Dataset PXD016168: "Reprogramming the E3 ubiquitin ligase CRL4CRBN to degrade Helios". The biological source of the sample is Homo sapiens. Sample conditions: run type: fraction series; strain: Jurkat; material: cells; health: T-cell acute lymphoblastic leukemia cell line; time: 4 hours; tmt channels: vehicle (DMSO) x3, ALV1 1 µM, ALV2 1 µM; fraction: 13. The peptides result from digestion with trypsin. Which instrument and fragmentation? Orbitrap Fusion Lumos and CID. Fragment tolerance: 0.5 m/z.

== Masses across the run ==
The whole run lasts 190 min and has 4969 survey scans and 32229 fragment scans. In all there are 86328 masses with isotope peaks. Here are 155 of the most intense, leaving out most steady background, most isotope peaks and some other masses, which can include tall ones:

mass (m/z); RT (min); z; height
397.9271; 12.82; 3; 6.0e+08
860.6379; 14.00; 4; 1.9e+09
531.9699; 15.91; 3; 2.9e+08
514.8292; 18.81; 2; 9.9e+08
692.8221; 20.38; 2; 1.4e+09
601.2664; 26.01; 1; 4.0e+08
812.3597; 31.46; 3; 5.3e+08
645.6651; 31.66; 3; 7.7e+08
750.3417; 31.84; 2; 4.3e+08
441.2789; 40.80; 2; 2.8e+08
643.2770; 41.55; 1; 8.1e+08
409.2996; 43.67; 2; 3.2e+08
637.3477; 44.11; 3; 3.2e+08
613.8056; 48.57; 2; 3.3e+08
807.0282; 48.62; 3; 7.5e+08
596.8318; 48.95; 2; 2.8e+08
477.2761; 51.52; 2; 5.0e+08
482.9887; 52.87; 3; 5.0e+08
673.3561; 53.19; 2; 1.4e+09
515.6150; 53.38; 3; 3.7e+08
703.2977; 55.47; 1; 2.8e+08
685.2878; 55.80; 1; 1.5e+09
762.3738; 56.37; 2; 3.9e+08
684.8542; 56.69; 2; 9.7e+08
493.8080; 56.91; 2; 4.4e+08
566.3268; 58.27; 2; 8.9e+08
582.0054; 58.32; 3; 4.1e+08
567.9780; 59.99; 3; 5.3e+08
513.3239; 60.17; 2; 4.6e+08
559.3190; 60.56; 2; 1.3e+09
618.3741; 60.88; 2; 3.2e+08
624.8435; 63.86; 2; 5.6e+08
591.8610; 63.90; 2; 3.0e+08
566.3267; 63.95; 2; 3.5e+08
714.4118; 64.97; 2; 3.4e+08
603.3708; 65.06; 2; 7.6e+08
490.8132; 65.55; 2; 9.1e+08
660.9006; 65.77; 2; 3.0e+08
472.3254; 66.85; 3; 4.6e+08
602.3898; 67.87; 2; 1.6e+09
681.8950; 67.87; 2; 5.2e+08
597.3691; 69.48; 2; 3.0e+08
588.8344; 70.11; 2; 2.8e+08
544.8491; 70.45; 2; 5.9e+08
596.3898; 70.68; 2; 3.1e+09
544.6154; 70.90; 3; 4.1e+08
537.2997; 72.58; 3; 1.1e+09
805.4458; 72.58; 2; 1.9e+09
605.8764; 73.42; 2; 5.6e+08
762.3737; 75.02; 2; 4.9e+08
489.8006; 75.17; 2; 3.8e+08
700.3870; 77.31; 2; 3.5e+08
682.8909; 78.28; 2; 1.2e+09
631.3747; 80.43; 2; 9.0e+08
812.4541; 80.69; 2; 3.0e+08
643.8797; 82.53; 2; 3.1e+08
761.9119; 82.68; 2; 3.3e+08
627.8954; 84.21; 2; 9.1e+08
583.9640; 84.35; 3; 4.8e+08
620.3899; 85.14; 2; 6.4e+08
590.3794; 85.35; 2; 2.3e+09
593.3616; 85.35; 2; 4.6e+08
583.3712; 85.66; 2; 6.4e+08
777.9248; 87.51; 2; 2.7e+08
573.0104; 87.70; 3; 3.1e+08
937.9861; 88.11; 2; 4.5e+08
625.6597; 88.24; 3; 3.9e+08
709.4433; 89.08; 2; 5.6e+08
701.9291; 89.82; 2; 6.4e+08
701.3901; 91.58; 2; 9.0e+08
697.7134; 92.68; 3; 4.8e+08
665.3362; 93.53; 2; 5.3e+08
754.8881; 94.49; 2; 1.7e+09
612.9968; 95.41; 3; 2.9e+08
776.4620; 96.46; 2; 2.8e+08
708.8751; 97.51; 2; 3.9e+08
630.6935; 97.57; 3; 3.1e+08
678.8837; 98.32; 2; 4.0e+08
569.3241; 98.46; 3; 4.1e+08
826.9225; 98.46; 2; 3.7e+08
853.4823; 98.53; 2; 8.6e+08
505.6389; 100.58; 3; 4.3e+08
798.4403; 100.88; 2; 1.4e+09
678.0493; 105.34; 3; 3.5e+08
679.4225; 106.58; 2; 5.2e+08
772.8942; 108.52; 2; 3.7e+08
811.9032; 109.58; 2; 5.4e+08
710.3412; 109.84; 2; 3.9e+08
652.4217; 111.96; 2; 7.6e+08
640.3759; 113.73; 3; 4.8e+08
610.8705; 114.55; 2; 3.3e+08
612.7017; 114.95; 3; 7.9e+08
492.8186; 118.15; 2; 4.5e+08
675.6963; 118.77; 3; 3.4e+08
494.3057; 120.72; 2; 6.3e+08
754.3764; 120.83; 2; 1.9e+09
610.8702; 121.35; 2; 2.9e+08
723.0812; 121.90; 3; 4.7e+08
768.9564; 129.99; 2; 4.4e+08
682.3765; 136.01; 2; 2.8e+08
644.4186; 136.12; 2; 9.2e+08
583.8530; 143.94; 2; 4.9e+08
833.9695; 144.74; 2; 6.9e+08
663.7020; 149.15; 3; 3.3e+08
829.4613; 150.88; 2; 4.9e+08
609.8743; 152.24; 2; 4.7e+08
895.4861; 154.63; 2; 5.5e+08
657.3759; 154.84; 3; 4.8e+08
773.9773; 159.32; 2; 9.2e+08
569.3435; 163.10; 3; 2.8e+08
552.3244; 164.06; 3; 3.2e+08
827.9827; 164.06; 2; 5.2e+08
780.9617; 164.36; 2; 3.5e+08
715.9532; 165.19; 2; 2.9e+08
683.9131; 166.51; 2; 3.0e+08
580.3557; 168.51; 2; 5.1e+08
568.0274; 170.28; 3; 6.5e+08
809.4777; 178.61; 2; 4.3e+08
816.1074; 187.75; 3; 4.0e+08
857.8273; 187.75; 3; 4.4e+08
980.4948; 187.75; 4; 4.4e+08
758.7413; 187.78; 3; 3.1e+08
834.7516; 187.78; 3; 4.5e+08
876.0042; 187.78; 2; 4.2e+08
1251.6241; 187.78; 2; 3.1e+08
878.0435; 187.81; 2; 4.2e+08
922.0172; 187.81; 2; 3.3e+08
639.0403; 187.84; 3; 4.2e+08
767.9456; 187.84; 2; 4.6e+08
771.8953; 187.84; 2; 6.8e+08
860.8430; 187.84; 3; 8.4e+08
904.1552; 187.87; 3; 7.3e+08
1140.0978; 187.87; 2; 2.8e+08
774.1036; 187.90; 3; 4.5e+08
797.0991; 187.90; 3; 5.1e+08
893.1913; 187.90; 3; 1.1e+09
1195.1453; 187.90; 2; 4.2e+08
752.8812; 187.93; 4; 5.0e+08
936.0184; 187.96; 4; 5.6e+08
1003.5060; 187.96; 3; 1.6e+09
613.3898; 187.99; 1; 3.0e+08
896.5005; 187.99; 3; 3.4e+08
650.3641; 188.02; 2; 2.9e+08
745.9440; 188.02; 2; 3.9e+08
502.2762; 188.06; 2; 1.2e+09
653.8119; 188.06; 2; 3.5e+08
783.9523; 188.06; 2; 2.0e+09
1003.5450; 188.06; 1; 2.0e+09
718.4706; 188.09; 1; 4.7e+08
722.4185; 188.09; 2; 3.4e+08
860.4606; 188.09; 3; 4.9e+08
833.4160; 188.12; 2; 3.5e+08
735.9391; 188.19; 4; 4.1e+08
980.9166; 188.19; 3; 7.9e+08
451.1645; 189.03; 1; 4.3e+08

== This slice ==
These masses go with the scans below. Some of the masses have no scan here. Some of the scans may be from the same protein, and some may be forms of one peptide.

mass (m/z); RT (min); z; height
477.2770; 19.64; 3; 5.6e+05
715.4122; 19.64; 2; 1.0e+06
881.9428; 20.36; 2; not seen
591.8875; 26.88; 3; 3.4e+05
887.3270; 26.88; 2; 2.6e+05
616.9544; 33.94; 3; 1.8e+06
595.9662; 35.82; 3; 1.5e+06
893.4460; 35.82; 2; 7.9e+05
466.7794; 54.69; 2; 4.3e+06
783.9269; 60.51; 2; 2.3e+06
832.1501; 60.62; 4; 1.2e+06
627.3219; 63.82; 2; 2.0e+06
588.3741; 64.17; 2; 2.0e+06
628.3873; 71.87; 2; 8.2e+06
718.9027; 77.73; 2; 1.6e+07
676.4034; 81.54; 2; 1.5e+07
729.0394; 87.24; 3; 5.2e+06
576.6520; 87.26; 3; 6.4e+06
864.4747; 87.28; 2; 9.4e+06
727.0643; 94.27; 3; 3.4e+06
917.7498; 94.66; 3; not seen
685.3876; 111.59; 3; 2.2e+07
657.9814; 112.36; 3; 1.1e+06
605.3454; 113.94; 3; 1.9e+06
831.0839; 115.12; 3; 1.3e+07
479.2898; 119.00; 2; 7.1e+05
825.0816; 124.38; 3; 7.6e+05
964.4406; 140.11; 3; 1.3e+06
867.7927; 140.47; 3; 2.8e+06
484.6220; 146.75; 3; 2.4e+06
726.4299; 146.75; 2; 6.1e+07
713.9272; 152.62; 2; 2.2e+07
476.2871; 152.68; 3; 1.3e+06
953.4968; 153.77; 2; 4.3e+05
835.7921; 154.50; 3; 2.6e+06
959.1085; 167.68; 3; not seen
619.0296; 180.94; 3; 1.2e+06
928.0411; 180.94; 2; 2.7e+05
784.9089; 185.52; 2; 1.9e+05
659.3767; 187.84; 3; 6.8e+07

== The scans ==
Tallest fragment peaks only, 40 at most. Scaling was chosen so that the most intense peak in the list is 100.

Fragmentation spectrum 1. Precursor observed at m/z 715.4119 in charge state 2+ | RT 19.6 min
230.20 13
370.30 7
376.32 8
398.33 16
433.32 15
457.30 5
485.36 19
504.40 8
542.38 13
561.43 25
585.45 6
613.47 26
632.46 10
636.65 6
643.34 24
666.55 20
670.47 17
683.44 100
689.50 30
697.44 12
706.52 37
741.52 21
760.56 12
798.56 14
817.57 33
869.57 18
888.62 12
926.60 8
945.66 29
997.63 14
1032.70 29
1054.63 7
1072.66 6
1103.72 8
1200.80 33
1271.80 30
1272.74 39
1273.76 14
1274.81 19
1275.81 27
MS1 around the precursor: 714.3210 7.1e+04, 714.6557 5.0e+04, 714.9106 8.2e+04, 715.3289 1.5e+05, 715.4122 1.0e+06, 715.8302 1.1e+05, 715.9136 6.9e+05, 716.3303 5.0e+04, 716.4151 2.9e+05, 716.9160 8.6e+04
Leading candidate: [TMT6plex]-PASGAGAGAGAGK[TMT6plex] (99%)
Protein: U3 small nucleolar RNA-interacting protein 2 (RRP9, O43818)
Peak assignments:
p-H2O^2 706.52
y8 817.57
y6 689.50
y11 1032.70
y10 945.66
b5 613.47
y4 561.43
b7 741.52
b3 485.36
b9 869.57
b6 670.47
b2 398.33
y2 433.32
b11 997.63
b8 798.56
b4 542.38
y9 888.62
y7 760.56
y5 632.46
b10 926.60
y12 1103.72
y1 376.32
y3 504.40
b12 1054.63
a2 370.30
a5 585.45
a3 457.30

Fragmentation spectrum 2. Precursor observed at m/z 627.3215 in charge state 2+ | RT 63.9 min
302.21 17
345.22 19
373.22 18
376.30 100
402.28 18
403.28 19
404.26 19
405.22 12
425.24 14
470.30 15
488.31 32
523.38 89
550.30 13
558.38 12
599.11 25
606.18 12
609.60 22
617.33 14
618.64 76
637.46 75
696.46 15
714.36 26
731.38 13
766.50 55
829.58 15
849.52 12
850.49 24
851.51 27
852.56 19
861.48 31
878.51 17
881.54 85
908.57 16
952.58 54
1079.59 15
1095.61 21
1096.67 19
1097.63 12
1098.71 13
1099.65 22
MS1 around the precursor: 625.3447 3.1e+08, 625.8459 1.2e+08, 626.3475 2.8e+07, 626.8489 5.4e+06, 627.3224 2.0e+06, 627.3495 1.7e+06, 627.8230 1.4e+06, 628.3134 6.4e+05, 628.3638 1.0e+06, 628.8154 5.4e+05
Leading candidate: GPFADENFK[TMT6plex] (99%)
Protein: Peptidyl-prolyl cis-trans isomerase H (PPIH, O43447)
Peak assignments:
y1 376.30
y2 523.38
y5 881.54
p-H2O^2 618.64
y3 637.46
y4 766.50
y6 952.58
b5 488.31
b7-NH3 714.36
y8^2 599.11
a8 850.49
y7 1099.65
a4 345.22
b4 373.22
b8 878.51
b3 302.21
b5-H2O 470.30
b6 617.33
b7 731.38
y7^2 550.30

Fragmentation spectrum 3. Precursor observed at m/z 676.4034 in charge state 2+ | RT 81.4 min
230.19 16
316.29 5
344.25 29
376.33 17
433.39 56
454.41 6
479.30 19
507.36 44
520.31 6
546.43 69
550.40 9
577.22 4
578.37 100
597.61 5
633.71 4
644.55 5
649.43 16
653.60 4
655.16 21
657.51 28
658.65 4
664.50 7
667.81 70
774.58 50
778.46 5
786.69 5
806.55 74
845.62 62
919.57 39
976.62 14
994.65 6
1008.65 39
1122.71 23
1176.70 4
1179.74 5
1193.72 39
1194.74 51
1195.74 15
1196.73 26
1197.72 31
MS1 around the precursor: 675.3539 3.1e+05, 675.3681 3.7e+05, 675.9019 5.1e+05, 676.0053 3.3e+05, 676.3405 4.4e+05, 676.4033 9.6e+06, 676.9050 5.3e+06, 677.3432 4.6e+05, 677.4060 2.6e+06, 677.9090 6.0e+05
Leading candidate: [TMT6plex]-NYAVELGK[TMT6plex] (99%)
Protein: Plastin-2 (LCP1, P13796) (or a close relative)
Peak assignments:
b3 578.37
b5 806.55
p-H2O^2 667.81
y3 546.43
y6 845.62
y2 433.39
y5 774.58
b2 507.36
y7 1008.65
b6 919.57
b1 344.25
y4-H2O 657.51
a2 479.30
y1 376.33
a4 649.43
b7 976.62
a3 550.40
a1 316.29
a5 778.46
y4-H2O M+1 658.65

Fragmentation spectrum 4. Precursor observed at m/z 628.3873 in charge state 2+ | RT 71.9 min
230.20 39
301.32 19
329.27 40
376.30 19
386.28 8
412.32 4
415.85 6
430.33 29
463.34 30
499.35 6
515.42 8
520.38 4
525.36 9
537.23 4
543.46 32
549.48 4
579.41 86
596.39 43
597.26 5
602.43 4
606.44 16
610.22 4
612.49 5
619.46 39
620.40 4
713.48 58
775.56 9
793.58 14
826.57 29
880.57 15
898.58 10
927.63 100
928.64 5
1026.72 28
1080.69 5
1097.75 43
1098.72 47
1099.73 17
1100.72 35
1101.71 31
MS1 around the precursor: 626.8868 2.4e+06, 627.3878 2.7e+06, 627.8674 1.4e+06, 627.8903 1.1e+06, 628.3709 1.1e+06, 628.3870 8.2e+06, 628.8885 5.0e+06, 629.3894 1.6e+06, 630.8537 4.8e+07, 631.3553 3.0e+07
Leading candidate: [TMT6plex]-VTLSYSK[TMT6plex] (98%)
Protein: WASH complex subunit 2C (WASHC2C, Q9Y4E1)
Peak assignments:
y6 927.63
y4 713.48
b1 329.27
p-H2O^2 619.46
b3 543.46
y2 463.34
b2 430.33
y5 826.57
a1 301.32
y1 376.30
b6 880.57
b5 793.58
b5-H2O 775.56
b3-H2O 525.36
a3 515.42
y6 M+1 928.64
b4-H2O 612.49
a4 602.43
b2-H2O 412.32

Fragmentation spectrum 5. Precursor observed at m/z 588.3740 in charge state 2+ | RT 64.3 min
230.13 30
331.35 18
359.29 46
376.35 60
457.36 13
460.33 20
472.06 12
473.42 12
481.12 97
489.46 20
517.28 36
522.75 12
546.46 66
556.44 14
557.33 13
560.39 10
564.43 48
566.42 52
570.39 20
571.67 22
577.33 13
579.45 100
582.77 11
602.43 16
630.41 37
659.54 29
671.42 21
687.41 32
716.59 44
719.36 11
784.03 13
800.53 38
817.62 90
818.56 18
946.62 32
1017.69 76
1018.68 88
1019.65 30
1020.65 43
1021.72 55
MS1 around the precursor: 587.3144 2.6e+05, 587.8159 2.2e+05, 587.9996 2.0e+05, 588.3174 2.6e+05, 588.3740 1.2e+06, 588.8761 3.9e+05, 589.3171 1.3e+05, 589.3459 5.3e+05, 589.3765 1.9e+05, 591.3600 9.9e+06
Leading candidate: [TMT6plex]-ETGLGLK[TMT6plex] (99%)
Protein: Syntaxin-binding protein 4 (STXBP4, Q6ZWJ1)
Peak assignments:
p-H2O^2 579.45
y6 817.62
y3 546.46
y1 376.35
b1 359.29
y5 716.59
b6 800.53
b4 630.41
b3 517.28
b5 687.41
y4 659.54
y2 489.46
b2 460.33
y6 M+1 818.56
a1 331.35
a4 602.43

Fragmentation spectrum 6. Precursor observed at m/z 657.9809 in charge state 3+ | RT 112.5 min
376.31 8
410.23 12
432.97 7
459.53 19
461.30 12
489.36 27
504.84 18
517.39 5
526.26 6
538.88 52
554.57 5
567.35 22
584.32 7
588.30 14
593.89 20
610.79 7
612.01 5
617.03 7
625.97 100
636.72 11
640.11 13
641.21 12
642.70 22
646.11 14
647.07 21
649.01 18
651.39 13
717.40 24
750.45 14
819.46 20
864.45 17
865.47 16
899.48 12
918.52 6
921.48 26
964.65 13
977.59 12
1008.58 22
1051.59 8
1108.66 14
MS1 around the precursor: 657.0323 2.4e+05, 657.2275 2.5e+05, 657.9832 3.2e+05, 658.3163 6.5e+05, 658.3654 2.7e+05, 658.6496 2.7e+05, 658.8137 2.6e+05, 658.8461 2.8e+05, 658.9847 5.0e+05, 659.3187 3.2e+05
Leading candidate: [TMT6plex]-YEEVS[Formyl]VSGFEEFHR (85%)
Protein: Thioredoxin domain-containing protein 17 (TXNDC17, Q9BRA2)
Peak assignments:
y7 921.48
y5 717.40
y8 1008.58
y8^2 504.84
y6 864.45
b8 1108.66
b4 750.45
y4 588.30
b3 651.39
b6 964.65
b13^2 899.48
y7^2 461.30
b7 1051.59
y6^2 432.97
b7^2 526.26
y9^2 554.57
b7-H2O^2 517.39

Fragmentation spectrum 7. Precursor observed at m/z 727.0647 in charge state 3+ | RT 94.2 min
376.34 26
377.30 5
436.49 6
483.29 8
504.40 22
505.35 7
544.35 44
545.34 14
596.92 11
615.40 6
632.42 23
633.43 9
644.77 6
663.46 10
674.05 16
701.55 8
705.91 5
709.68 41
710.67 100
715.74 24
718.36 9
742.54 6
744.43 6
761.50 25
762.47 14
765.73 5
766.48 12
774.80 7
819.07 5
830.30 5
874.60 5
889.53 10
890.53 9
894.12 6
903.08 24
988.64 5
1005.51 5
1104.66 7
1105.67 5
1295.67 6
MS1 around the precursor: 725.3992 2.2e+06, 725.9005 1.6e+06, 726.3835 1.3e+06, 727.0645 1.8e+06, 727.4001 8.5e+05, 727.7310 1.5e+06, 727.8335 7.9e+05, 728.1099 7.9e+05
Leading candidate: [TMT6plex]-TNVPTFSQSNLEQQK[TMT6plex] (99%)
Protein: S100P-binding protein (S100PBP, Q96BU1)
Peak assignments:
b3 544.35
b11^2 709.68
y1 376.34
y4 761.50
y3 632.42
y2 504.40
y4 M+1 762.47
b3 M+1 545.34
b6 889.53
y3 M+1 633.43
b8 1104.66
y2 M+1 505.35
b5 742.54
y3-NH3 615.40
y4-NH3 744.43
y6 988.64
y5 874.60
b8 M+1 1105.67
y1 M+1 377.30

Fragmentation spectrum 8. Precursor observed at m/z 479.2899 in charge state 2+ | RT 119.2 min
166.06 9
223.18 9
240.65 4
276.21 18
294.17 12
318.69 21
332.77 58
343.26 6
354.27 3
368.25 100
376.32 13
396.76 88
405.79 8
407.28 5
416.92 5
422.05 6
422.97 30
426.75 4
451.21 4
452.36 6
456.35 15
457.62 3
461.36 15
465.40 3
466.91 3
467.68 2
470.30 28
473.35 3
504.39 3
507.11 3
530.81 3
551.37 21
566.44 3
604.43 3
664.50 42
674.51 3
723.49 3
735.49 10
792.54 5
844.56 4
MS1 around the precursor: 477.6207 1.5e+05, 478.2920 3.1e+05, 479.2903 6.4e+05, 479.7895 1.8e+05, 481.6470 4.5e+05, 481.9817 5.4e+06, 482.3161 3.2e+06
Leading candidate: [TMT6plex]-LHALAGF (98%)
Protein: 28S rRNA (cytosine-C(5))-methyltransferase (NSUN5, Q96P11) (or a close relative)
Peak assignments:
b5^2 368.25
b6^2 396.76
b4^2 332.77
b4 664.50
p-H2O^2 470.30
b3 551.37
y3-H2O 276.21
y3 294.17
b5 735.49
y1 166.06
y2 223.18
b1 343.26
a2 452.36
b6 792.54
y4 407.28

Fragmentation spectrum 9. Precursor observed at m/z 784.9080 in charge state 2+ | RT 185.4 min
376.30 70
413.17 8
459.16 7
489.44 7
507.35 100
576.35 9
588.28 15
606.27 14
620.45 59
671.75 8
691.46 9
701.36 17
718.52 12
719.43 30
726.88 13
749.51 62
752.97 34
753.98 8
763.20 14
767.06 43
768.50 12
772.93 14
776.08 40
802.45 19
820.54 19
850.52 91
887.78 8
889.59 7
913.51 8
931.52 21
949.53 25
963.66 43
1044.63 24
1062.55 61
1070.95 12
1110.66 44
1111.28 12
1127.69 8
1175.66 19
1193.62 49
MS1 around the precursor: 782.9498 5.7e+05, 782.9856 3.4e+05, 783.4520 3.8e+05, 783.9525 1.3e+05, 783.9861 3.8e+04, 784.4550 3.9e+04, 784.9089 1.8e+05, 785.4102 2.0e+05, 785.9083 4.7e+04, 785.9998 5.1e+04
Leading candidate: EDDVFLTELMK[TMT6plex] (99%)
Protein: Rabankyrin-5 (ANKFY1, Q9P2R3)
Peak assignments:
y2 507.35
y5 850.52
y1 376.30
y4 749.51
b9 1062.55
y3 620.45
b10 1193.62
y7 1110.66
y6 963.66
p-H2O^2 776.08
b6 719.43
b8 949.53
b9-H2O 1044.63
b8-H2O 931.52
b10-H2O 1175.66
b7 820.54
b7-H2O 802.45
b6-H2O 701.36
b5-H2O 588.28
b5 606.27
y2-H2O 489.44
b4 459.16

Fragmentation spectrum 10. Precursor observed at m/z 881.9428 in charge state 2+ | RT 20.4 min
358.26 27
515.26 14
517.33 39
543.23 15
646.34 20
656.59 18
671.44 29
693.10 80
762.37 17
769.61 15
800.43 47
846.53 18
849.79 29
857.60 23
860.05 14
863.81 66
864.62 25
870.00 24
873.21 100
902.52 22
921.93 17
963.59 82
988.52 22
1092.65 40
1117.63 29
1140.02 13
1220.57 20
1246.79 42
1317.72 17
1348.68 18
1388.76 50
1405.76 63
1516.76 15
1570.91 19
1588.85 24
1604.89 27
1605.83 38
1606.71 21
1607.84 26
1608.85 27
Leading candidate: [TMT6plex]-QGQQESTEEAASLR (99%)
Protein: Coiled-coil alpha-helical rod protein 1 (CCHCR1, Q8TD31)
Peak assignments:
p-H2O^2 873.21
y9 963.59
y13 1405.76
b11 1388.76
b5 800.43
b9 1246.79
y10 1092.65
y5 517.33
b8 1117.63
b4 671.44
b1 or y3-NH3 358.26
b13 1588.85
b7 988.52
y6 646.34
y11 1220.57
b13-H2O 1570.91
y12 1348.68
b10 1317.72
a3 515.26

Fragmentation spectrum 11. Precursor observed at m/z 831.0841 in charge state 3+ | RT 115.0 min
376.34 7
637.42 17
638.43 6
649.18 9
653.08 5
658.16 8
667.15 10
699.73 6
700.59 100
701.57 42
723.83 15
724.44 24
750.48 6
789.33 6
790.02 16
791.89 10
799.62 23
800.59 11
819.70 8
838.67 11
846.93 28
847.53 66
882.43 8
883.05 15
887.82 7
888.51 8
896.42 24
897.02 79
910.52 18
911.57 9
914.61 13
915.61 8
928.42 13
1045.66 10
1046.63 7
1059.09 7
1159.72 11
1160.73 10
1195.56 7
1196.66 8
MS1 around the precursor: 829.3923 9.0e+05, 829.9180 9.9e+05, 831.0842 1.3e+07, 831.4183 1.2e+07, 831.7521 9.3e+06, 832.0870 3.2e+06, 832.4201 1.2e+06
Leading candidate: [TMT6plex]-YEDIC[Carbamidomethyl]PSTHNMDVPNIK[TMT6plex] (99%)
Protein: Eukaryotic translation initiation factor 5A-1 (EIF5A, P63241) (or a close relative)
Peak assignments:
y4 700.59
y4 M+1 701.57
b12^2 846.93
b13^2 896.42
y5 799.62
b5 910.52
b3 637.42
b10^2 723.83
y6 914.61
y14^2 928.42
y8 1159.72
y5 M+1 800.59
y12^2 791.89
y8 M+1 1160.73
b9^2 667.15
y7 1045.66
b5 M+1 911.57
y9^2 649.18
y6 M+1 915.61
b8 1195.56
y1 376.34
y7 M+1 1046.63
b11^2 789.33
b4 750.48
y10^2 699.73
b3 M+1 638.43

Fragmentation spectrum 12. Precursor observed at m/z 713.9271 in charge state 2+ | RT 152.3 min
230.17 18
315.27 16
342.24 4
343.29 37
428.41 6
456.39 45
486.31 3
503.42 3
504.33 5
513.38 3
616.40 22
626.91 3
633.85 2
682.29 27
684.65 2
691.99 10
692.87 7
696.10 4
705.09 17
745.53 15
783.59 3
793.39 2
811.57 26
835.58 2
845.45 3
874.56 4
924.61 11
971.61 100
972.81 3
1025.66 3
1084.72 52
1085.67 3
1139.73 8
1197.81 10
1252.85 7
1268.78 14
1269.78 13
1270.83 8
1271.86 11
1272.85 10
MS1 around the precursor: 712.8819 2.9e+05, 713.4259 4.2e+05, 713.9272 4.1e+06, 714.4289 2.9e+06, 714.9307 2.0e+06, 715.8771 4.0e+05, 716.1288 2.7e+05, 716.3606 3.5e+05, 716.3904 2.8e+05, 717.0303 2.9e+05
Leading candidate: [TMT6plex]-ILPEEITNLR (99%)
Protein: Leucine-rich repeat-containing protein 40 (LRRC40, Q9H9A6)
Peak assignments:
y8 971.61
y9 1084.72
b2 456.39
b1 343.29
b5 811.57
y5 616.40
p-H2O^2 705.09
a1 315.27
y6 745.53
b6 924.61
b8 1139.73
b9 1252.85
a2 428.41
y7 874.56
b7 1025.66
y4 503.42
y9 M+1 1085.67
a5 783.59
y8 M+1 972.81
b5-H2O 793.39

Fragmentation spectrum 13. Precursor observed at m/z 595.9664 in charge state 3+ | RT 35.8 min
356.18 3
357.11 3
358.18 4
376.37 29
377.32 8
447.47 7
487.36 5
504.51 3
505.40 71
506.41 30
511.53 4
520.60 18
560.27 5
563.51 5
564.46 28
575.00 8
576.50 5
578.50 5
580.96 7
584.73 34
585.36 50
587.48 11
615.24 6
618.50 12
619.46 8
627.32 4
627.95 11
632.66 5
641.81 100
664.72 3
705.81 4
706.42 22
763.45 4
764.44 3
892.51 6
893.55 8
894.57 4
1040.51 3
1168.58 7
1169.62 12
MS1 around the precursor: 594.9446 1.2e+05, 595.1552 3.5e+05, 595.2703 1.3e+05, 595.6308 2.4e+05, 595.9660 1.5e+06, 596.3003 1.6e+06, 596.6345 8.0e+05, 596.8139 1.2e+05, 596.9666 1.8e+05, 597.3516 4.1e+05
Leading candidate: [TMT6plex]-SSTEEEM[Oxidation]EIEK[TMT6plex] (99%)
Protein: Golgin subfamily B member 1 (GOLGB1, Q14789)
Peak assignments:
y2 or b3 505.40
b8^2 584.73
y1 376.37
b7^2 520.60
y3 618.50
y1 M+1 377.32
b8 1168.58
b6 892.51
b10^2 705.81
b5 763.45

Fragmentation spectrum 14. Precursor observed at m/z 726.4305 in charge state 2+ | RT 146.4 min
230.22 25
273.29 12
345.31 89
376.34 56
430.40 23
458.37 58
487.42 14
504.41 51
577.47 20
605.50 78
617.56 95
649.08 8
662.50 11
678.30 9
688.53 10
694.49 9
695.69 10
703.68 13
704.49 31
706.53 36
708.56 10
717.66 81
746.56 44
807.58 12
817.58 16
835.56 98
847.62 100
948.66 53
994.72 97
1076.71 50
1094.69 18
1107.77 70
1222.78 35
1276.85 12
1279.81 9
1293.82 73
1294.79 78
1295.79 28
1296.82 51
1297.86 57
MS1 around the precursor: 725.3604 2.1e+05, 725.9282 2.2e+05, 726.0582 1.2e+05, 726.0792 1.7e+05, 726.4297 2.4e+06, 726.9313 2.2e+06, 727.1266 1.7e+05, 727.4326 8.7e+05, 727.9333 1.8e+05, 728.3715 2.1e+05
Leading candidate: [TMT6plex]-DLFTELQK[TMT6plex] (99%)
Protein: Integrin alpha-L (ITGAL, P20701)
Peak assignments:
y5 847.62
b5 835.56
y6 994.72
y3 617.56
b1 345.31
p-H2O^2 717.66
b3 605.50
y7 1107.77
b2 458.37
y1 376.34
b6 948.66
y2 504.41
b7 1076.71
y4 746.56
b4 706.53
a2 430.40
a3 577.47
b5-H2O 817.58
y2-NH3 487.42
a5 807.58
b4-H2O 688.53

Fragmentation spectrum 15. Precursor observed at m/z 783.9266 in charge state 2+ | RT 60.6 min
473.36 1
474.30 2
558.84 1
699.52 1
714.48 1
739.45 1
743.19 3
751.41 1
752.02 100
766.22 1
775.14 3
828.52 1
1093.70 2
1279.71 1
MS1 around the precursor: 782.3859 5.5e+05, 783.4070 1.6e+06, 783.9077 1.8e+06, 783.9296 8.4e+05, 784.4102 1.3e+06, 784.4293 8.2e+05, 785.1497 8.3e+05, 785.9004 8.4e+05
Leading candidate: [TMT6plex]-NELLESEM[Oxidation]K[TMT6plex] (90%)
Protein: Golgin subfamily B member 1 (GOLGB1, Q14789)
Peak assignments:
p-H2O^2 775.14
b5 828.52
b4 699.52
b2 473.36

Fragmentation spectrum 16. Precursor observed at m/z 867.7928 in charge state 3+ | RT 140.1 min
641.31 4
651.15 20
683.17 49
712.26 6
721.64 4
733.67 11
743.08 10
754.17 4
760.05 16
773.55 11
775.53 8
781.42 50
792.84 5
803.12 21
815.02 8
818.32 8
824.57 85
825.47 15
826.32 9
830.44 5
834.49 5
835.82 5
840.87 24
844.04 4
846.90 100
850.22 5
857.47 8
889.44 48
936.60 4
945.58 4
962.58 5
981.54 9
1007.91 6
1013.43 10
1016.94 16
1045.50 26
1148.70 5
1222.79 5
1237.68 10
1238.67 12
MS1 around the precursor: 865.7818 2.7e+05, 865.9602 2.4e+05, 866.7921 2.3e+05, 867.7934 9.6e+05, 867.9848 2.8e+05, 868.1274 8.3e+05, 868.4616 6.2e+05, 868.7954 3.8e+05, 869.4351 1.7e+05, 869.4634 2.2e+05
Leading candidate: [TMT6plex]-AM[Oxidation]EGIFIK[TMT6plex]PSVEPSAGHDEL (90%)
Protein: Stromal cell-derived factor 2-like protein 1 (SDF2L1, Q9HCN8)
Peak assignments:
b11^2 824.57
b18^3 781.42
b8^2 683.17
b12^2 889.44
b16^2 1045.50
b15^2 1016.94
y12 1237.68
b17^3 743.08
y17^2 1013.43
b14^2 981.54
y9-H2O 936.60
y6 641.31

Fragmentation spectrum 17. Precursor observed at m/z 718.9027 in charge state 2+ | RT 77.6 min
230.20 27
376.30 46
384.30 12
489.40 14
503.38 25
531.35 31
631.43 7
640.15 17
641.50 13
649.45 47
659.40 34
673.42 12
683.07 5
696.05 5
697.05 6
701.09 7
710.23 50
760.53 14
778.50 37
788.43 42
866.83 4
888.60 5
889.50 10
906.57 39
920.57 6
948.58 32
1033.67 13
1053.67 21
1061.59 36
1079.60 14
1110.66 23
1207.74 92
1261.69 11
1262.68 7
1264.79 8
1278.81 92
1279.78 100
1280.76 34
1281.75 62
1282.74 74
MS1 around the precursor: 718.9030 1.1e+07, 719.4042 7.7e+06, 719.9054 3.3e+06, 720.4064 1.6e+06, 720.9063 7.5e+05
Leading candidate: [TMT6plex]-PGFQEC[Carbamidomethyl]IK[TMT6plex] (99%)
Protein: Integrin alpha-L (ITGAL, P20701)
Peak assignments:
p-H2O^2 710.23
y3 649.45
y1 376.30
b5 788.43
y5 906.57
y4 778.50
b7 1061.59
b4 659.40
b6 948.58
b3 531.35
a3 503.38
y7 1110.66
y6 1053.67
y2 489.40
y4-H2O or a5 760.53
a7 1033.67
b4-H2O 641.50
b2 384.30
y5-NH3 889.50
a6 920.57
y5-H2O 888.60

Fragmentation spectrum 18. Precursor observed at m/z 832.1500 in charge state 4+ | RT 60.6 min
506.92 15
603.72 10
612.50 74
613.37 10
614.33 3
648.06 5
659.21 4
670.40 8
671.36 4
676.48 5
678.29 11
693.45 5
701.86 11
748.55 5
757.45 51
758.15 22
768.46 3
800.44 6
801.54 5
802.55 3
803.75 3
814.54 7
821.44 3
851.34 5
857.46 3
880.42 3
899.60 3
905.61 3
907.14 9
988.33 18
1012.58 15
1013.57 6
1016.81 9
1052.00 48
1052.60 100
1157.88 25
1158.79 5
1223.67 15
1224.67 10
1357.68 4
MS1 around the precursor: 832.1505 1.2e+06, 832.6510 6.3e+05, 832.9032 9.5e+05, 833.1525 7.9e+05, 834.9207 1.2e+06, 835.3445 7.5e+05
Leading candidate: [TMT6plex]-EEPAEAEEDRQPGPPLGAPNPSASGPPEDR (90%)
Protein: Forkhead box protein P4 (FOXP4, Q8IVH2)
Peak assignments:
y12^2 612.50
y7 757.45
b18^2 1052.00
b20^2 1157.88
b16^2 988.33
y10^2 506.92
y12 1223.67
y10 1012.58
y5 613.37
y12 M+1 1224.67
b17^2 1016.81
y19^2 907.14
y6 670.40
y10 M+1 1013.57
y14^2 676.48
b10^2 693.45
y13^2 648.06
y6 M+1 671.36
y5 M+1 614.33

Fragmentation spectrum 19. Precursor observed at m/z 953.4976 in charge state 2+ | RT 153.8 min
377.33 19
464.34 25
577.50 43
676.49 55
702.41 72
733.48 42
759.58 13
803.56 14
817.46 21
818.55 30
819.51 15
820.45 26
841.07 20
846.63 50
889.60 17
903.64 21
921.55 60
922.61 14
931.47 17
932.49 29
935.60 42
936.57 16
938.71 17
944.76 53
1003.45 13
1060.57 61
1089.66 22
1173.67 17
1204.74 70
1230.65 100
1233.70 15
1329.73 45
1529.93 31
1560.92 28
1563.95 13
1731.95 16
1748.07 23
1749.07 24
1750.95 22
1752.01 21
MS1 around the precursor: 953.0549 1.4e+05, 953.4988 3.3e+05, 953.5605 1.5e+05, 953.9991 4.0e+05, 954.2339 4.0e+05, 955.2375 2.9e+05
Leading candidate: [TMT6plex]-FSLVGIGGQ[Deamidated]DLNEGNR (98%)
Protein: Plastin-2 (LCP1, P13796)
Peak assignments:
y12 1230.65
y6 702.41
b10 1204.74
y10 1060.57
b4 676.49
p-H2O^2 944.76
b6 846.63
y13 1329.73
b3 577.50
b5 733.48
y15 1529.93
a6 818.55
b13 1560.92
b2 464.34
b9 1089.66
y7 817.46
b7 903.64
b1 377.33
y11 1173.67
b15 1731.95
y9 1003.45

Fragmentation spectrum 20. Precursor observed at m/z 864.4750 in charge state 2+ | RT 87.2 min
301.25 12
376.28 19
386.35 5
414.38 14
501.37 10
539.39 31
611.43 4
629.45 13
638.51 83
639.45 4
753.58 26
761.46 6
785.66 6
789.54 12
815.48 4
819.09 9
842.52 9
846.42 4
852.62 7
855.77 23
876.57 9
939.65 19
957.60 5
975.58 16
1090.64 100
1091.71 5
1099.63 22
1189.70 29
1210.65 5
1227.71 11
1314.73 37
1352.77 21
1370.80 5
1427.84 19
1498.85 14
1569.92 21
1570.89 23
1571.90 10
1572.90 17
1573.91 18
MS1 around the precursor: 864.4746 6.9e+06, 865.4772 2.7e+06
Leading candidate: [TMT6plex]-ALSQC[Carbamidomethyl]SVDVYK[TMT6plex] (99%)
Protein: Dynactin subunit 1 (DCTN1, Q14203)
Peak assignments:
b8 1090.64
y3 638.51
y9 1314.73
y2 539.39
b9 1189.70
y4 753.58
p-H2O^2 855.77
y7 1099.63
b10 1352.77
y10 1427.84
y6 939.65
y1 376.28
b7 975.58
b2 414.38
b4 629.45
b5 789.54
b1 301.25
y8 1227.71
b3 501.37
b6 876.57
y5 852.62
a5 761.46
y8-NH3 1210.65
a2 386.35
b8 M+1 1091.71
b7-H2O 957.60
b4-H2O 611.43
y3 M+1 639.45

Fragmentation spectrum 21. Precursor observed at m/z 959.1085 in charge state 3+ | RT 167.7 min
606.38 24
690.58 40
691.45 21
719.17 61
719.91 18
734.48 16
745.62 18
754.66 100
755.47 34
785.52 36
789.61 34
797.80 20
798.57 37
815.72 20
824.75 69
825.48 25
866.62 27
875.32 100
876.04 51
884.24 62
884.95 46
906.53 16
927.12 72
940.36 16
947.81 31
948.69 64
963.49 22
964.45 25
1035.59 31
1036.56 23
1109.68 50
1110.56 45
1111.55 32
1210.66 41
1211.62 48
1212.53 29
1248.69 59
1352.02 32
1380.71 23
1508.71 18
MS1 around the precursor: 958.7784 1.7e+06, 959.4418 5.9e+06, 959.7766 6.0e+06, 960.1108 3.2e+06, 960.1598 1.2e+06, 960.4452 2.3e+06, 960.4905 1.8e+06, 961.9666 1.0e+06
Leading candidate: [TMT6plex]-ADDLDFETGDAGASATFPMQC[Carbamidomethyl]SALR (90%)
Protein: Eukaryotic translation initiation factor 5A-1 (EIF5A, P63241) (or a close relative)
Peak assignments:
b13^2 754.66
b17-H2O^2 948.69
b16^2 884.24
b12^2 719.17
y9 1109.68
y10 1210.66
b7 1035.59
y5 606.38
b7 M+1 1036.56
b14^2 797.80
b13-H2O^2 745.62
b6 906.53
y6 734.48

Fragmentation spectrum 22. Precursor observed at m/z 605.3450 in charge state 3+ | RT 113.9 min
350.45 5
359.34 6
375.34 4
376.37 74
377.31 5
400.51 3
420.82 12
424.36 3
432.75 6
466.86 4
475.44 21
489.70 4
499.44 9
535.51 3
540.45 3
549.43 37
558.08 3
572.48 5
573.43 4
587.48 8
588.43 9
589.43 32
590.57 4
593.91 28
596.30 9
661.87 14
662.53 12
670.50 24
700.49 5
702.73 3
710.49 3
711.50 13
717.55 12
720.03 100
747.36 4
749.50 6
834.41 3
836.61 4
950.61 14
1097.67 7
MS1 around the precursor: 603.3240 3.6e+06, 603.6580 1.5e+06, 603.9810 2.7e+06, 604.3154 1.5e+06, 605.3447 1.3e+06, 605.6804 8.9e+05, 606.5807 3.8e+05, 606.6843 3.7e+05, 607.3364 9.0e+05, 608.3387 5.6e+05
Leading candidate: [TMT6plex]-GLVYSSNFQNVK[TMT6plex] (99%)
Protein: 28S rRNA (cytosine-C(5))-methyltransferase (NSUN5, Q96P11)
Peak assignments:
b11^2 720.03
y1 376.37
b8^2 549.43
y3 589.43
b10^2 670.50
y2 475.44
b7 950.61
y4 717.55
b4 662.53
b3 499.44
b8 1097.67
b5 749.50
y3-NH3 572.48
y4-NH3 700.49
y1 M+1 377.31
y3 M+1 590.57
b7-H2O^2 466.86
b6 836.61
b8-H2O^2 540.45

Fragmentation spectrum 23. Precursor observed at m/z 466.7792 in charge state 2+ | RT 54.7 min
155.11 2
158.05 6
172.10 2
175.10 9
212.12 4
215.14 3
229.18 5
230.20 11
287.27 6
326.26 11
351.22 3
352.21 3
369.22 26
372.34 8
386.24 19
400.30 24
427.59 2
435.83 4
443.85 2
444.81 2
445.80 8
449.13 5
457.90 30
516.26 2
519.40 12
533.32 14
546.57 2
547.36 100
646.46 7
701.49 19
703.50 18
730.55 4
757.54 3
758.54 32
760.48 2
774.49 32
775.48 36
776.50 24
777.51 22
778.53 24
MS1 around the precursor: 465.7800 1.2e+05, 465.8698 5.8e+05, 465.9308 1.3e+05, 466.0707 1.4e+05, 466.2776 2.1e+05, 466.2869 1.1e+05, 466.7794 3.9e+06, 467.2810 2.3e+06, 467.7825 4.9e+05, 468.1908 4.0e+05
Leading candidate: [TMT6plex]-GLFPGGR (99%)
Protein: Integrin alpha-L (ITGAL, P20701)
Peak assignments:
b3 547.36
b6 758.54
p-H2O^2 457.90
y4-NH3 369.22
b2 400.30
b5 701.49
y4 386.24
y5 533.32
a3 519.40
y1 175.10
a2 372.34
y6 646.46
b1 287.27
y1-NH3 158.05
a6 730.55
y2-NH3 215.14
y5-NH3 516.26

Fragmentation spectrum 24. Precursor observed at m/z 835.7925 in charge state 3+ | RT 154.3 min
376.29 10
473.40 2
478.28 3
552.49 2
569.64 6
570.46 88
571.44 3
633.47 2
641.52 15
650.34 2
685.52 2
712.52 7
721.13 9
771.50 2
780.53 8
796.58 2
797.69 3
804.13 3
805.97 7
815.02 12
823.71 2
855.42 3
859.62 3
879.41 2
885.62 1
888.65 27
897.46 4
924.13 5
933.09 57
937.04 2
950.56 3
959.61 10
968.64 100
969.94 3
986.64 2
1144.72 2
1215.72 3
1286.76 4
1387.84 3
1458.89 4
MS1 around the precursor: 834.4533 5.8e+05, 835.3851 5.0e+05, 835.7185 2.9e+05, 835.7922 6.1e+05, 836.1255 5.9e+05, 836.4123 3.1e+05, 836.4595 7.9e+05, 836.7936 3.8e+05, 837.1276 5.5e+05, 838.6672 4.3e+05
Leading candidate: [TMT6plex]-QEGLDLTGTAATATSFAAPPK[TMT6plex] (99%)
Protein: Forkhead box protein P4 (FOXP4, Q8IVH2)
Peak assignments:
b18^2 or b7-H2O 968.64
y3 570.46
b17^2 933.09
b16-H2O^2 888.65
y4 641.52
b15-H2O^2 815.02
b18-H2O^2 959.61
y1 376.29
b13-H2O^2 721.13
b14^2 780.53
y5 712.52
b17-H2O^2 924.13
b11 1286.76
b13 1458.89
b16^2 897.46
b10 1215.72
y3 M+1 571.44
b12 1387.84
y6 859.62
b7 986.64
y2 473.40
b9 1144.72
y3-H2O 552.49
b6 885.62

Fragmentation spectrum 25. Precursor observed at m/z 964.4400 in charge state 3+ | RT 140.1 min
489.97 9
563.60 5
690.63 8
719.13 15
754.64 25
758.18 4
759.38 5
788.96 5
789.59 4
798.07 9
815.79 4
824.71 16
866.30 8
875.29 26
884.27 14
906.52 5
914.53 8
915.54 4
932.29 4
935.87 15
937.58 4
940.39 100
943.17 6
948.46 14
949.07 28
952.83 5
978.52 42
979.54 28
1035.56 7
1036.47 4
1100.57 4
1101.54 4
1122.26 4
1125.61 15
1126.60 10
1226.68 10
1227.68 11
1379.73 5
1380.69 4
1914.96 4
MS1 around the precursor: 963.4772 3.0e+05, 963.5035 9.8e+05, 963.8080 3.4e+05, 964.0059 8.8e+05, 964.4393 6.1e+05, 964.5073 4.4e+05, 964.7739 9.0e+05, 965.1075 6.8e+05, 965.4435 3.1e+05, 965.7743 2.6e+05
Against scan 21, the neutral mass is about 15.99 Da heavier. The peaks in common include that scan's b6, b7, b12^2, b13^2, b14^2 and b16^2. Shifted by that mass: scan 21's y9 to 1125.61, y10 to 1226.68.
Leading candidate: [TMT6plex]-ADDLDFETGDAGASATFPM[Oxidation]QC[Carbamidomethyl]SALR (90%)
Protein: Eukaryotic translation initiation factor 5A-1 (EIF5A, P63241) (or a close relative)
Peak assignments:
y8 978.52
y8 M+1 979.54
b16-H2O^2 875.29
b13^2 754.64
b15-H2O^2 824.71
b12^2 719.13
y9 1125.61
b16^2 884.27
b17-H2O^2 948.46
y10 1226.68
y9 M+1 1126.60
b14^2 798.07
y8^2 489.97
b11^2 690.63
b7 1035.56
b5 759.38
b11 1379.73
y9^2 563.60
b6 906.52
b14-H2O^2 788.96
b11 M+1 1380.69
b7 M+1 1036.47

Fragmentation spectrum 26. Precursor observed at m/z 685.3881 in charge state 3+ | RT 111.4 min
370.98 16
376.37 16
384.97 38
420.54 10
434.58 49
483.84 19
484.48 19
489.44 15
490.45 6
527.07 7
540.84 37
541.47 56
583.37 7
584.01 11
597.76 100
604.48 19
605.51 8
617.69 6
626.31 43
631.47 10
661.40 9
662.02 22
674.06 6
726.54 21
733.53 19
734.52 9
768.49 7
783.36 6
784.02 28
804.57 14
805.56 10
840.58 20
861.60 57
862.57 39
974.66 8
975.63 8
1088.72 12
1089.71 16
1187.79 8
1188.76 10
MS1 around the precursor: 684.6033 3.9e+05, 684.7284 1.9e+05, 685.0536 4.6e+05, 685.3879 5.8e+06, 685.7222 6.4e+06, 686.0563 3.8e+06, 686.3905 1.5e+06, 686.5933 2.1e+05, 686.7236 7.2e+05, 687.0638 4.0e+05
Leading candidate: [TMT6plex]-AIGC[Carbamidomethyl]HVVNIGAEDLK[TMT6plex] (99%)
Protein: Plastin-2 (LCP1, P13796)
Peak assignments:
b9^2 597.76
y6 861.60
b6^2 434.58
b10^2 626.31
y6 M+1 862.57
b5^2 384.97
b8^2 540.84
b7^2 483.84
y3 604.48
y4 733.53
y1 376.37
y2 489.44
y5 804.57
y8 1088.72
b4 631.47
y4 M+1 734.52
b11^2 661.40
y7 974.66
y3 M+1 605.51
y9 1187.79
b5 768.49
y2 M+1 490.45

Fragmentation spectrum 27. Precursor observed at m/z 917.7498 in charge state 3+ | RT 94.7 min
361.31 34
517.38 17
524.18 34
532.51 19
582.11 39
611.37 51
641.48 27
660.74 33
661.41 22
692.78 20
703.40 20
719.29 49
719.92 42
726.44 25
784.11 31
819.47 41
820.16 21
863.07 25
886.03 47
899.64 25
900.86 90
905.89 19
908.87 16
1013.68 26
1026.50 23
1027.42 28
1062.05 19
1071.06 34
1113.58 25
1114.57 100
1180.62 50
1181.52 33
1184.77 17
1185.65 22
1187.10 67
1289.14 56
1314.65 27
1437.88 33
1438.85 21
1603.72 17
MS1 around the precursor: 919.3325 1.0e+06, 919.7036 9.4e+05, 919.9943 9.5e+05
Leading candidate: [TMT6plex]-YGSGSGQQSVTGVEASDDAN[Deamidated]SYWR (90%)
Protein: Stromal cell-derived factor 2-like protein 1 (SDF2L1, Q9HCN8)
Peak assignments:
y9 1114.57
b22-H2O^2 1187.10
b23^2 1289.14
y4 611.37
b13^2 719.29
b15^2 819.47
b20^2 1071.06
y2 361.31
y3 524.18
b13 1437.88
b14^2 784.11
y8 1027.42
b11^2 641.48
y11 1314.65
b19^2 1013.68
b16^2 863.07
y5 726.44
y10 1185.65
b13 M+1 1438.85
b20-H2O^2 1062.05

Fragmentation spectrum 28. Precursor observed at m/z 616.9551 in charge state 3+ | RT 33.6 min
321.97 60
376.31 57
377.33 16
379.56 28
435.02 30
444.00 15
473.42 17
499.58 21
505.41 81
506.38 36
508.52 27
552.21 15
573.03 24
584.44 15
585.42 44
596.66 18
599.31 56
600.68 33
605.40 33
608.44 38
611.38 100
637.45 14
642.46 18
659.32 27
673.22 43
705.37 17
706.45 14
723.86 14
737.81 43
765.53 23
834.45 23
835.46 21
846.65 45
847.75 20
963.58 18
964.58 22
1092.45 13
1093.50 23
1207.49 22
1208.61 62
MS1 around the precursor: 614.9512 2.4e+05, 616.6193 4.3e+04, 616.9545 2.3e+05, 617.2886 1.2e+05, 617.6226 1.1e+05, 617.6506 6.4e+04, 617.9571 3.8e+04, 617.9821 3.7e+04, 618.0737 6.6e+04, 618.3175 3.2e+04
Leading candidate: [TMT6plex]-C[Carbamidomethyl]WEEEEDHEK[TMT6plex] (99%)
Protein: Fanconi anemia group E protein (FANCE, Q9HB96)
Peak assignments:
p-H2O^3 611.38
y2 505.41
y3^2 321.97
y1 376.31
b8^2 673.22
y2 M+1 506.38
y5-H2O^2 435.02
y4^2 379.56
y6^2 508.52
y7^2 573.03
b4 834.45
b7 1207.49
b5 963.58
y3 642.46
b5-H2O^2 473.42
b3 705.37
y1 M+1 377.33
y5^2 444.00
y8^2 637.45
b6 1092.45

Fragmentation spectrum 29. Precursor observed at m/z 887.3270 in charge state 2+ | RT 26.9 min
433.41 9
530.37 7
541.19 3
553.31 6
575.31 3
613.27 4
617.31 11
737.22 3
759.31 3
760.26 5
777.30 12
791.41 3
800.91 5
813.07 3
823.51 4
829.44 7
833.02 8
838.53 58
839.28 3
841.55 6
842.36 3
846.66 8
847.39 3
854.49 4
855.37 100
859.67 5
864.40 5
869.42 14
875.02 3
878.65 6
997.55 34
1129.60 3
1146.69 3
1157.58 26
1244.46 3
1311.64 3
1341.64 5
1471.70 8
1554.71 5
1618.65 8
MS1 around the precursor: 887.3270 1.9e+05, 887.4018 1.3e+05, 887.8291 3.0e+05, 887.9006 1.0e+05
Leading candidate: [TMT6plex]-C[Carbamidomethyl]ANC[Carbamidomethyl]FDC[Carbamidomethyl]PGC[Carbamidomethyl]M[Oxidation]H (99%)
Protein: Dynactin subunit 4 (DCTN4, Q9UJW0)
Peak assignments:
b6 997.55
b7 1157.58
y6 777.30
y5 617.31
a2 433.41
b10 1471.70
b11 1618.65
p-H2O^2 878.65
b5-H2O 864.40
a5 854.49
b3 575.31
y6-H2O 759.31
a7 1129.60
b9 1311.64

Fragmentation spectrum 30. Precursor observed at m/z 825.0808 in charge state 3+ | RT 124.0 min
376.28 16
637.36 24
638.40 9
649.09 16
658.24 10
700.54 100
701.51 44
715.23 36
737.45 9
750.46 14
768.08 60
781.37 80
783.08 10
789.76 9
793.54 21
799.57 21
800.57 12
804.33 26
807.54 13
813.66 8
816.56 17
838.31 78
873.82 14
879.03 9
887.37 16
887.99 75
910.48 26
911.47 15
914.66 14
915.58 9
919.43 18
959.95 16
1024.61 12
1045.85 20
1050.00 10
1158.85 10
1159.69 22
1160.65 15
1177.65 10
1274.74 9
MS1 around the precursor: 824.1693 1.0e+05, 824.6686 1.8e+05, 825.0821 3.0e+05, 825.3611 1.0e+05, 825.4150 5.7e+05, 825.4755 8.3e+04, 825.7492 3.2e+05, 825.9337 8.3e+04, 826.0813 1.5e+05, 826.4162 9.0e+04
Leading candidate: [TMT6plex]-YEDIC[Carbamidomethyl]PST[Dehydrated]HNMDVPNIK[TMT6plex] (45%); or [TMT6plex]-YEDIC[Carbamidomethyl]PS[Dehydrated]THNMDVPNIK[TMT6plex] (40%)
Protein: Eukaryotic translation initiation factor 5A-1 (EIF5A, P63241) (or a close relative)
Peak assignments (best match):
y4 700.54
b12^2 838.31
y4 M+1 701.51
b10^2 715.23
b5 910.48
b3 637.36
y8 1159.69
y5 799.57
y14^2 919.43
b13^2 887.37
y9^2 or b9-H2O^2 649.09
y1 376.28
b5 M+1 911.47
y8 M+1 1160.65
b4 750.46
y6 914.66
y5 M+1 800.57
b8 1177.65
b9^2 658.24
y6 M+1 915.58
b3 M+1 638.40

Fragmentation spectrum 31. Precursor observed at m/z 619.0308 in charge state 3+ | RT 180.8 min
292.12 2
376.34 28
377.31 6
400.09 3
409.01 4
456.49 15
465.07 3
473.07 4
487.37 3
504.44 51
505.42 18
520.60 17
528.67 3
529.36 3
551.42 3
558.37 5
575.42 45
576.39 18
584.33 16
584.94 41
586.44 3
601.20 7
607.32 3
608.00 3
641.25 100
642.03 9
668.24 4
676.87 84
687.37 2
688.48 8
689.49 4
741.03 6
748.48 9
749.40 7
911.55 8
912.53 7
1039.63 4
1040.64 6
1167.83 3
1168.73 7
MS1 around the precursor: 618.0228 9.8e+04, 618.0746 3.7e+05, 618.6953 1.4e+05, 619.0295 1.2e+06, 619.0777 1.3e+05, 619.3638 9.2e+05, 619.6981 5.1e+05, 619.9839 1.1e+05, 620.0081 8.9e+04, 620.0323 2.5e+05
Leading candidate: [TMT6plex]-LIEYYQQLAQK[TMT6plex] (99%)
Protein: Dynactin subunit 4 (DCTN4, Q9UJW0)
Peak assignments:
b8^2 641.25
b9^2 676.87
y2 504.44
y3 575.42
y1 376.34
y3 M+1 576.39
y2 M+1 505.42
b6^2 520.60
b7^2 584.33
b5^2 or b2 456.49
b4 748.48
b5 911.55
y4 688.48
y1 M+1 377.31
y3-NH3 558.37
y5^2 409.01
y6^2 473.07
b6 1039.63
y4 M+1 689.49
y2-NH3 487.37

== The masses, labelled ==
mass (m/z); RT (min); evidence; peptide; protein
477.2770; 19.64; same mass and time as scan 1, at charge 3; [TMT6plex]-PASGAGAGAGAGK[TMT6plex]; RRP9
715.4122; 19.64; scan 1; [TMT6plex]-PASGAGAGAGAGK[TMT6plex]; RRP9
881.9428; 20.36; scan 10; [TMT6plex]-QGQQESTEEAASLR; CCHCR1
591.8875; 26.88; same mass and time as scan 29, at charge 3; [TMT6plex]-C[Carbamidomethyl]ANC[Carbamidomethyl]FDC[Carbamidomethyl]PGC[Carbamidomethyl]M[Oxidation]H; DCTN4
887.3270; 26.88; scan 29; [TMT6plex]-C[Carbamidomethyl]ANC[Carbamidomethyl]FDC[Carbamidomethyl]PGC[Carbamidomethyl]M[Oxidation]H; DCTN4
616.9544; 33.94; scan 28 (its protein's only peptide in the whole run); [TMT6plex]-C[Carbamidomethyl]WEEEEDHEK[TMT6plex]; FANCE (rests on one peptide)
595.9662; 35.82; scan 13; [TMT6plex]-SSTEEEM[Oxidation]EIEK[TMT6plex]; GOLGB1
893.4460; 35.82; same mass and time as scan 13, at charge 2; [TMT6plex]-SSTEEEM[Oxidation]EIEK[TMT6plex]; GOLGB1
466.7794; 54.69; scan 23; [TMT6plex]-GLFPGGR; ITGAL
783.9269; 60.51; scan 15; [TMT6plex]-NELLESEM[Oxidation]K[TMT6plex]; GOLGB1
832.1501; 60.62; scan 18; [TMT6plex]-EEPAEAEEDRQPGPPLGAPNPSASGPPEDR; FOXP4
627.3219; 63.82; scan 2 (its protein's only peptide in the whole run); GPFADENFK[TMT6plex]; PPIH (rests on one peptide)
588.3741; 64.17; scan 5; [TMT6plex]-ETGLGLK[TMT6plex]; STXBP4
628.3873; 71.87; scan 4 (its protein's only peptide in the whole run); [TMT6plex]-VTLSYSK[TMT6plex]; WASHC2C (rests on one peptide)
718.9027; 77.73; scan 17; [TMT6plex]-PGFQEC[Carbamidomethyl]IK[TMT6plex]; ITGAL
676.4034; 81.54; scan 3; [TMT6plex]-NYAVELGK[TMT6plex]; LCP1 (or a close relative)
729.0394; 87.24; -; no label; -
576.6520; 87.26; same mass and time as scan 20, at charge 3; [TMT6plex]-ALSQC[Carbamidomethyl]SVDVYK[TMT6plex]; DCTN1
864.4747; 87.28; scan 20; [TMT6plex]-ALSQC[Carbamidomethyl]SVDVYK[TMT6plex]; DCTN1
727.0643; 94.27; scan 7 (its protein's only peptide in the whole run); [TMT6plex]-TNVPTFSQSNLEQQK[TMT6plex]; S100PBP (rests on one peptide)
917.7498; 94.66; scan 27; [TMT6plex]-YGSGSGQQSVTGVEASDDAN[Deamidated]SYWR; SDF2L1
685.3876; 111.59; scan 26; [TMT6plex]-AIGC[Carbamidomethyl]HVVNIGAEDLK[TMT6plex]; LCP1
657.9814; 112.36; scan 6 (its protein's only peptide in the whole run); [TMT6plex]-YEEVS[Formyl]VSGFEEFHR; TXNDC17 (rests on one peptide)
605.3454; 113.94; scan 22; [TMT6plex]-GLVYSSNFQNVK[TMT6plex]; NSUN5
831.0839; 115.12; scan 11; [TMT6plex]-YEDIC[Carbamidomethyl]PSTHNMDVPNIK[TMT6plex]; EIF5A (or a close relative)
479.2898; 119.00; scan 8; [TMT6plex]-LHALAGF; NSUN5 (or a close relative)
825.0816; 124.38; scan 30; [TMT6plex]-YEDIC[Carbamidomethyl]PST[Dehydrated]HNMDVPNIK[TMT6plex] (site uncertain); EIF5A (or a close relative)
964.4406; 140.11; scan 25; [TMT6plex]-ADDLDFETGDAGASATFPM[Oxidation]QC[Carbamidomethyl]SALR; EIF5A (or a close relative)
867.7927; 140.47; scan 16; [TMT6plex]-AM[Oxidation]EGIFIK[TMT6plex]PSVEPSAGHDEL; SDF2L1
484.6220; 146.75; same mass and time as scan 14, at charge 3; [TMT6plex]-DLFTELQK[TMT6plex]; ITGAL
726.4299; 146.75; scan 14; [TMT6plex]-DLFTELQK[TMT6plex]; ITGAL
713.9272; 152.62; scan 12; [TMT6plex]-ILPEEITNLR; LRRC40
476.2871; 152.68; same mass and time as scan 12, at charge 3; [TMT6plex]-ILPEEITNLR; LRRC40
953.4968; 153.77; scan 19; [TMT6plex]-FSLVGIGGQ[Deamidated]DLNEGNR; LCP1
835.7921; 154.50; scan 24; [TMT6plex]-QEGLDLTGTAATATSFAAPPK[TMT6plex]; FOXP4
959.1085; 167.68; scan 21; [TMT6plex]-ADDLDFETGDAGASATFPMQC[Carbamidomethyl]SALR; EIF5A (or a close relative)
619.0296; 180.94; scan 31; [TMT6plex]-LIEYYQQLAQK[TMT6plex]; DCTN4
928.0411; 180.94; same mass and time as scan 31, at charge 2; [TMT6plex]-LIEYYQQLAQK[TMT6plex]; DCTN4
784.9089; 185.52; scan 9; EDDVFLTELMK[TMT6plex]; ANKFY1
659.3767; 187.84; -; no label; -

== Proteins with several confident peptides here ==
- Scans 3, 19 and 26: 3 peptides of Plastin-2 (LCP1, P13796). These scans cover residues 203-217, 461-468 and 473-488 of its 627 residues. 1 of the peptides could also come from a close relative.
- Scans 8 and 22: 2 peptides of 28S rRNA (cytosine-C(5))-methyltransferase (NSUN5, Q96P11). These scans cover residues 23-34 and 331-337 of its 429 residues. 1 of the peptides could also come from a close relative.
- Scans 11, 21, 25 and 30: 2 peptides of Eukaryotic translation initiation factor 5A-1 (EIF5A, P63241). These scans cover residues 2-26 and 69-85 of its 154 residues. Each could also come from a close relative.
- Scans 13 and 15: 2 peptides of Golgin subfamily B member 1 (GOLGB1, Q14789). These scans cover residues 138-148 and 1951-1959 of its 3259 residues.
- Scans 14, 17 and 23: 3 peptides of Integrin alpha-L (ITGAL, P20701). These scans cover residues 145-152, 322-329 and 686-692 of its 1170 residues.
- Scans 16 and 27: 2 peptides of Stromal cell-derived factor 2-like protein 1 (SDF2L1, Q9HCN8). These scans cover residues 60-83 and 202-221 of its 221 residues.
- Scans 18 and 24: 2 peptides of Forkhead box protein P4 (FOXP4, Q8IVH2). These scans cover residues 247-267 and 639-668 of its 680 residues.
- Scans 29 and 31: 2 peptides of Dynactin subunit 4 (DCTN4, Q9UJW0). These scans cover residues 70-81 and 147-157 of its 460 residues.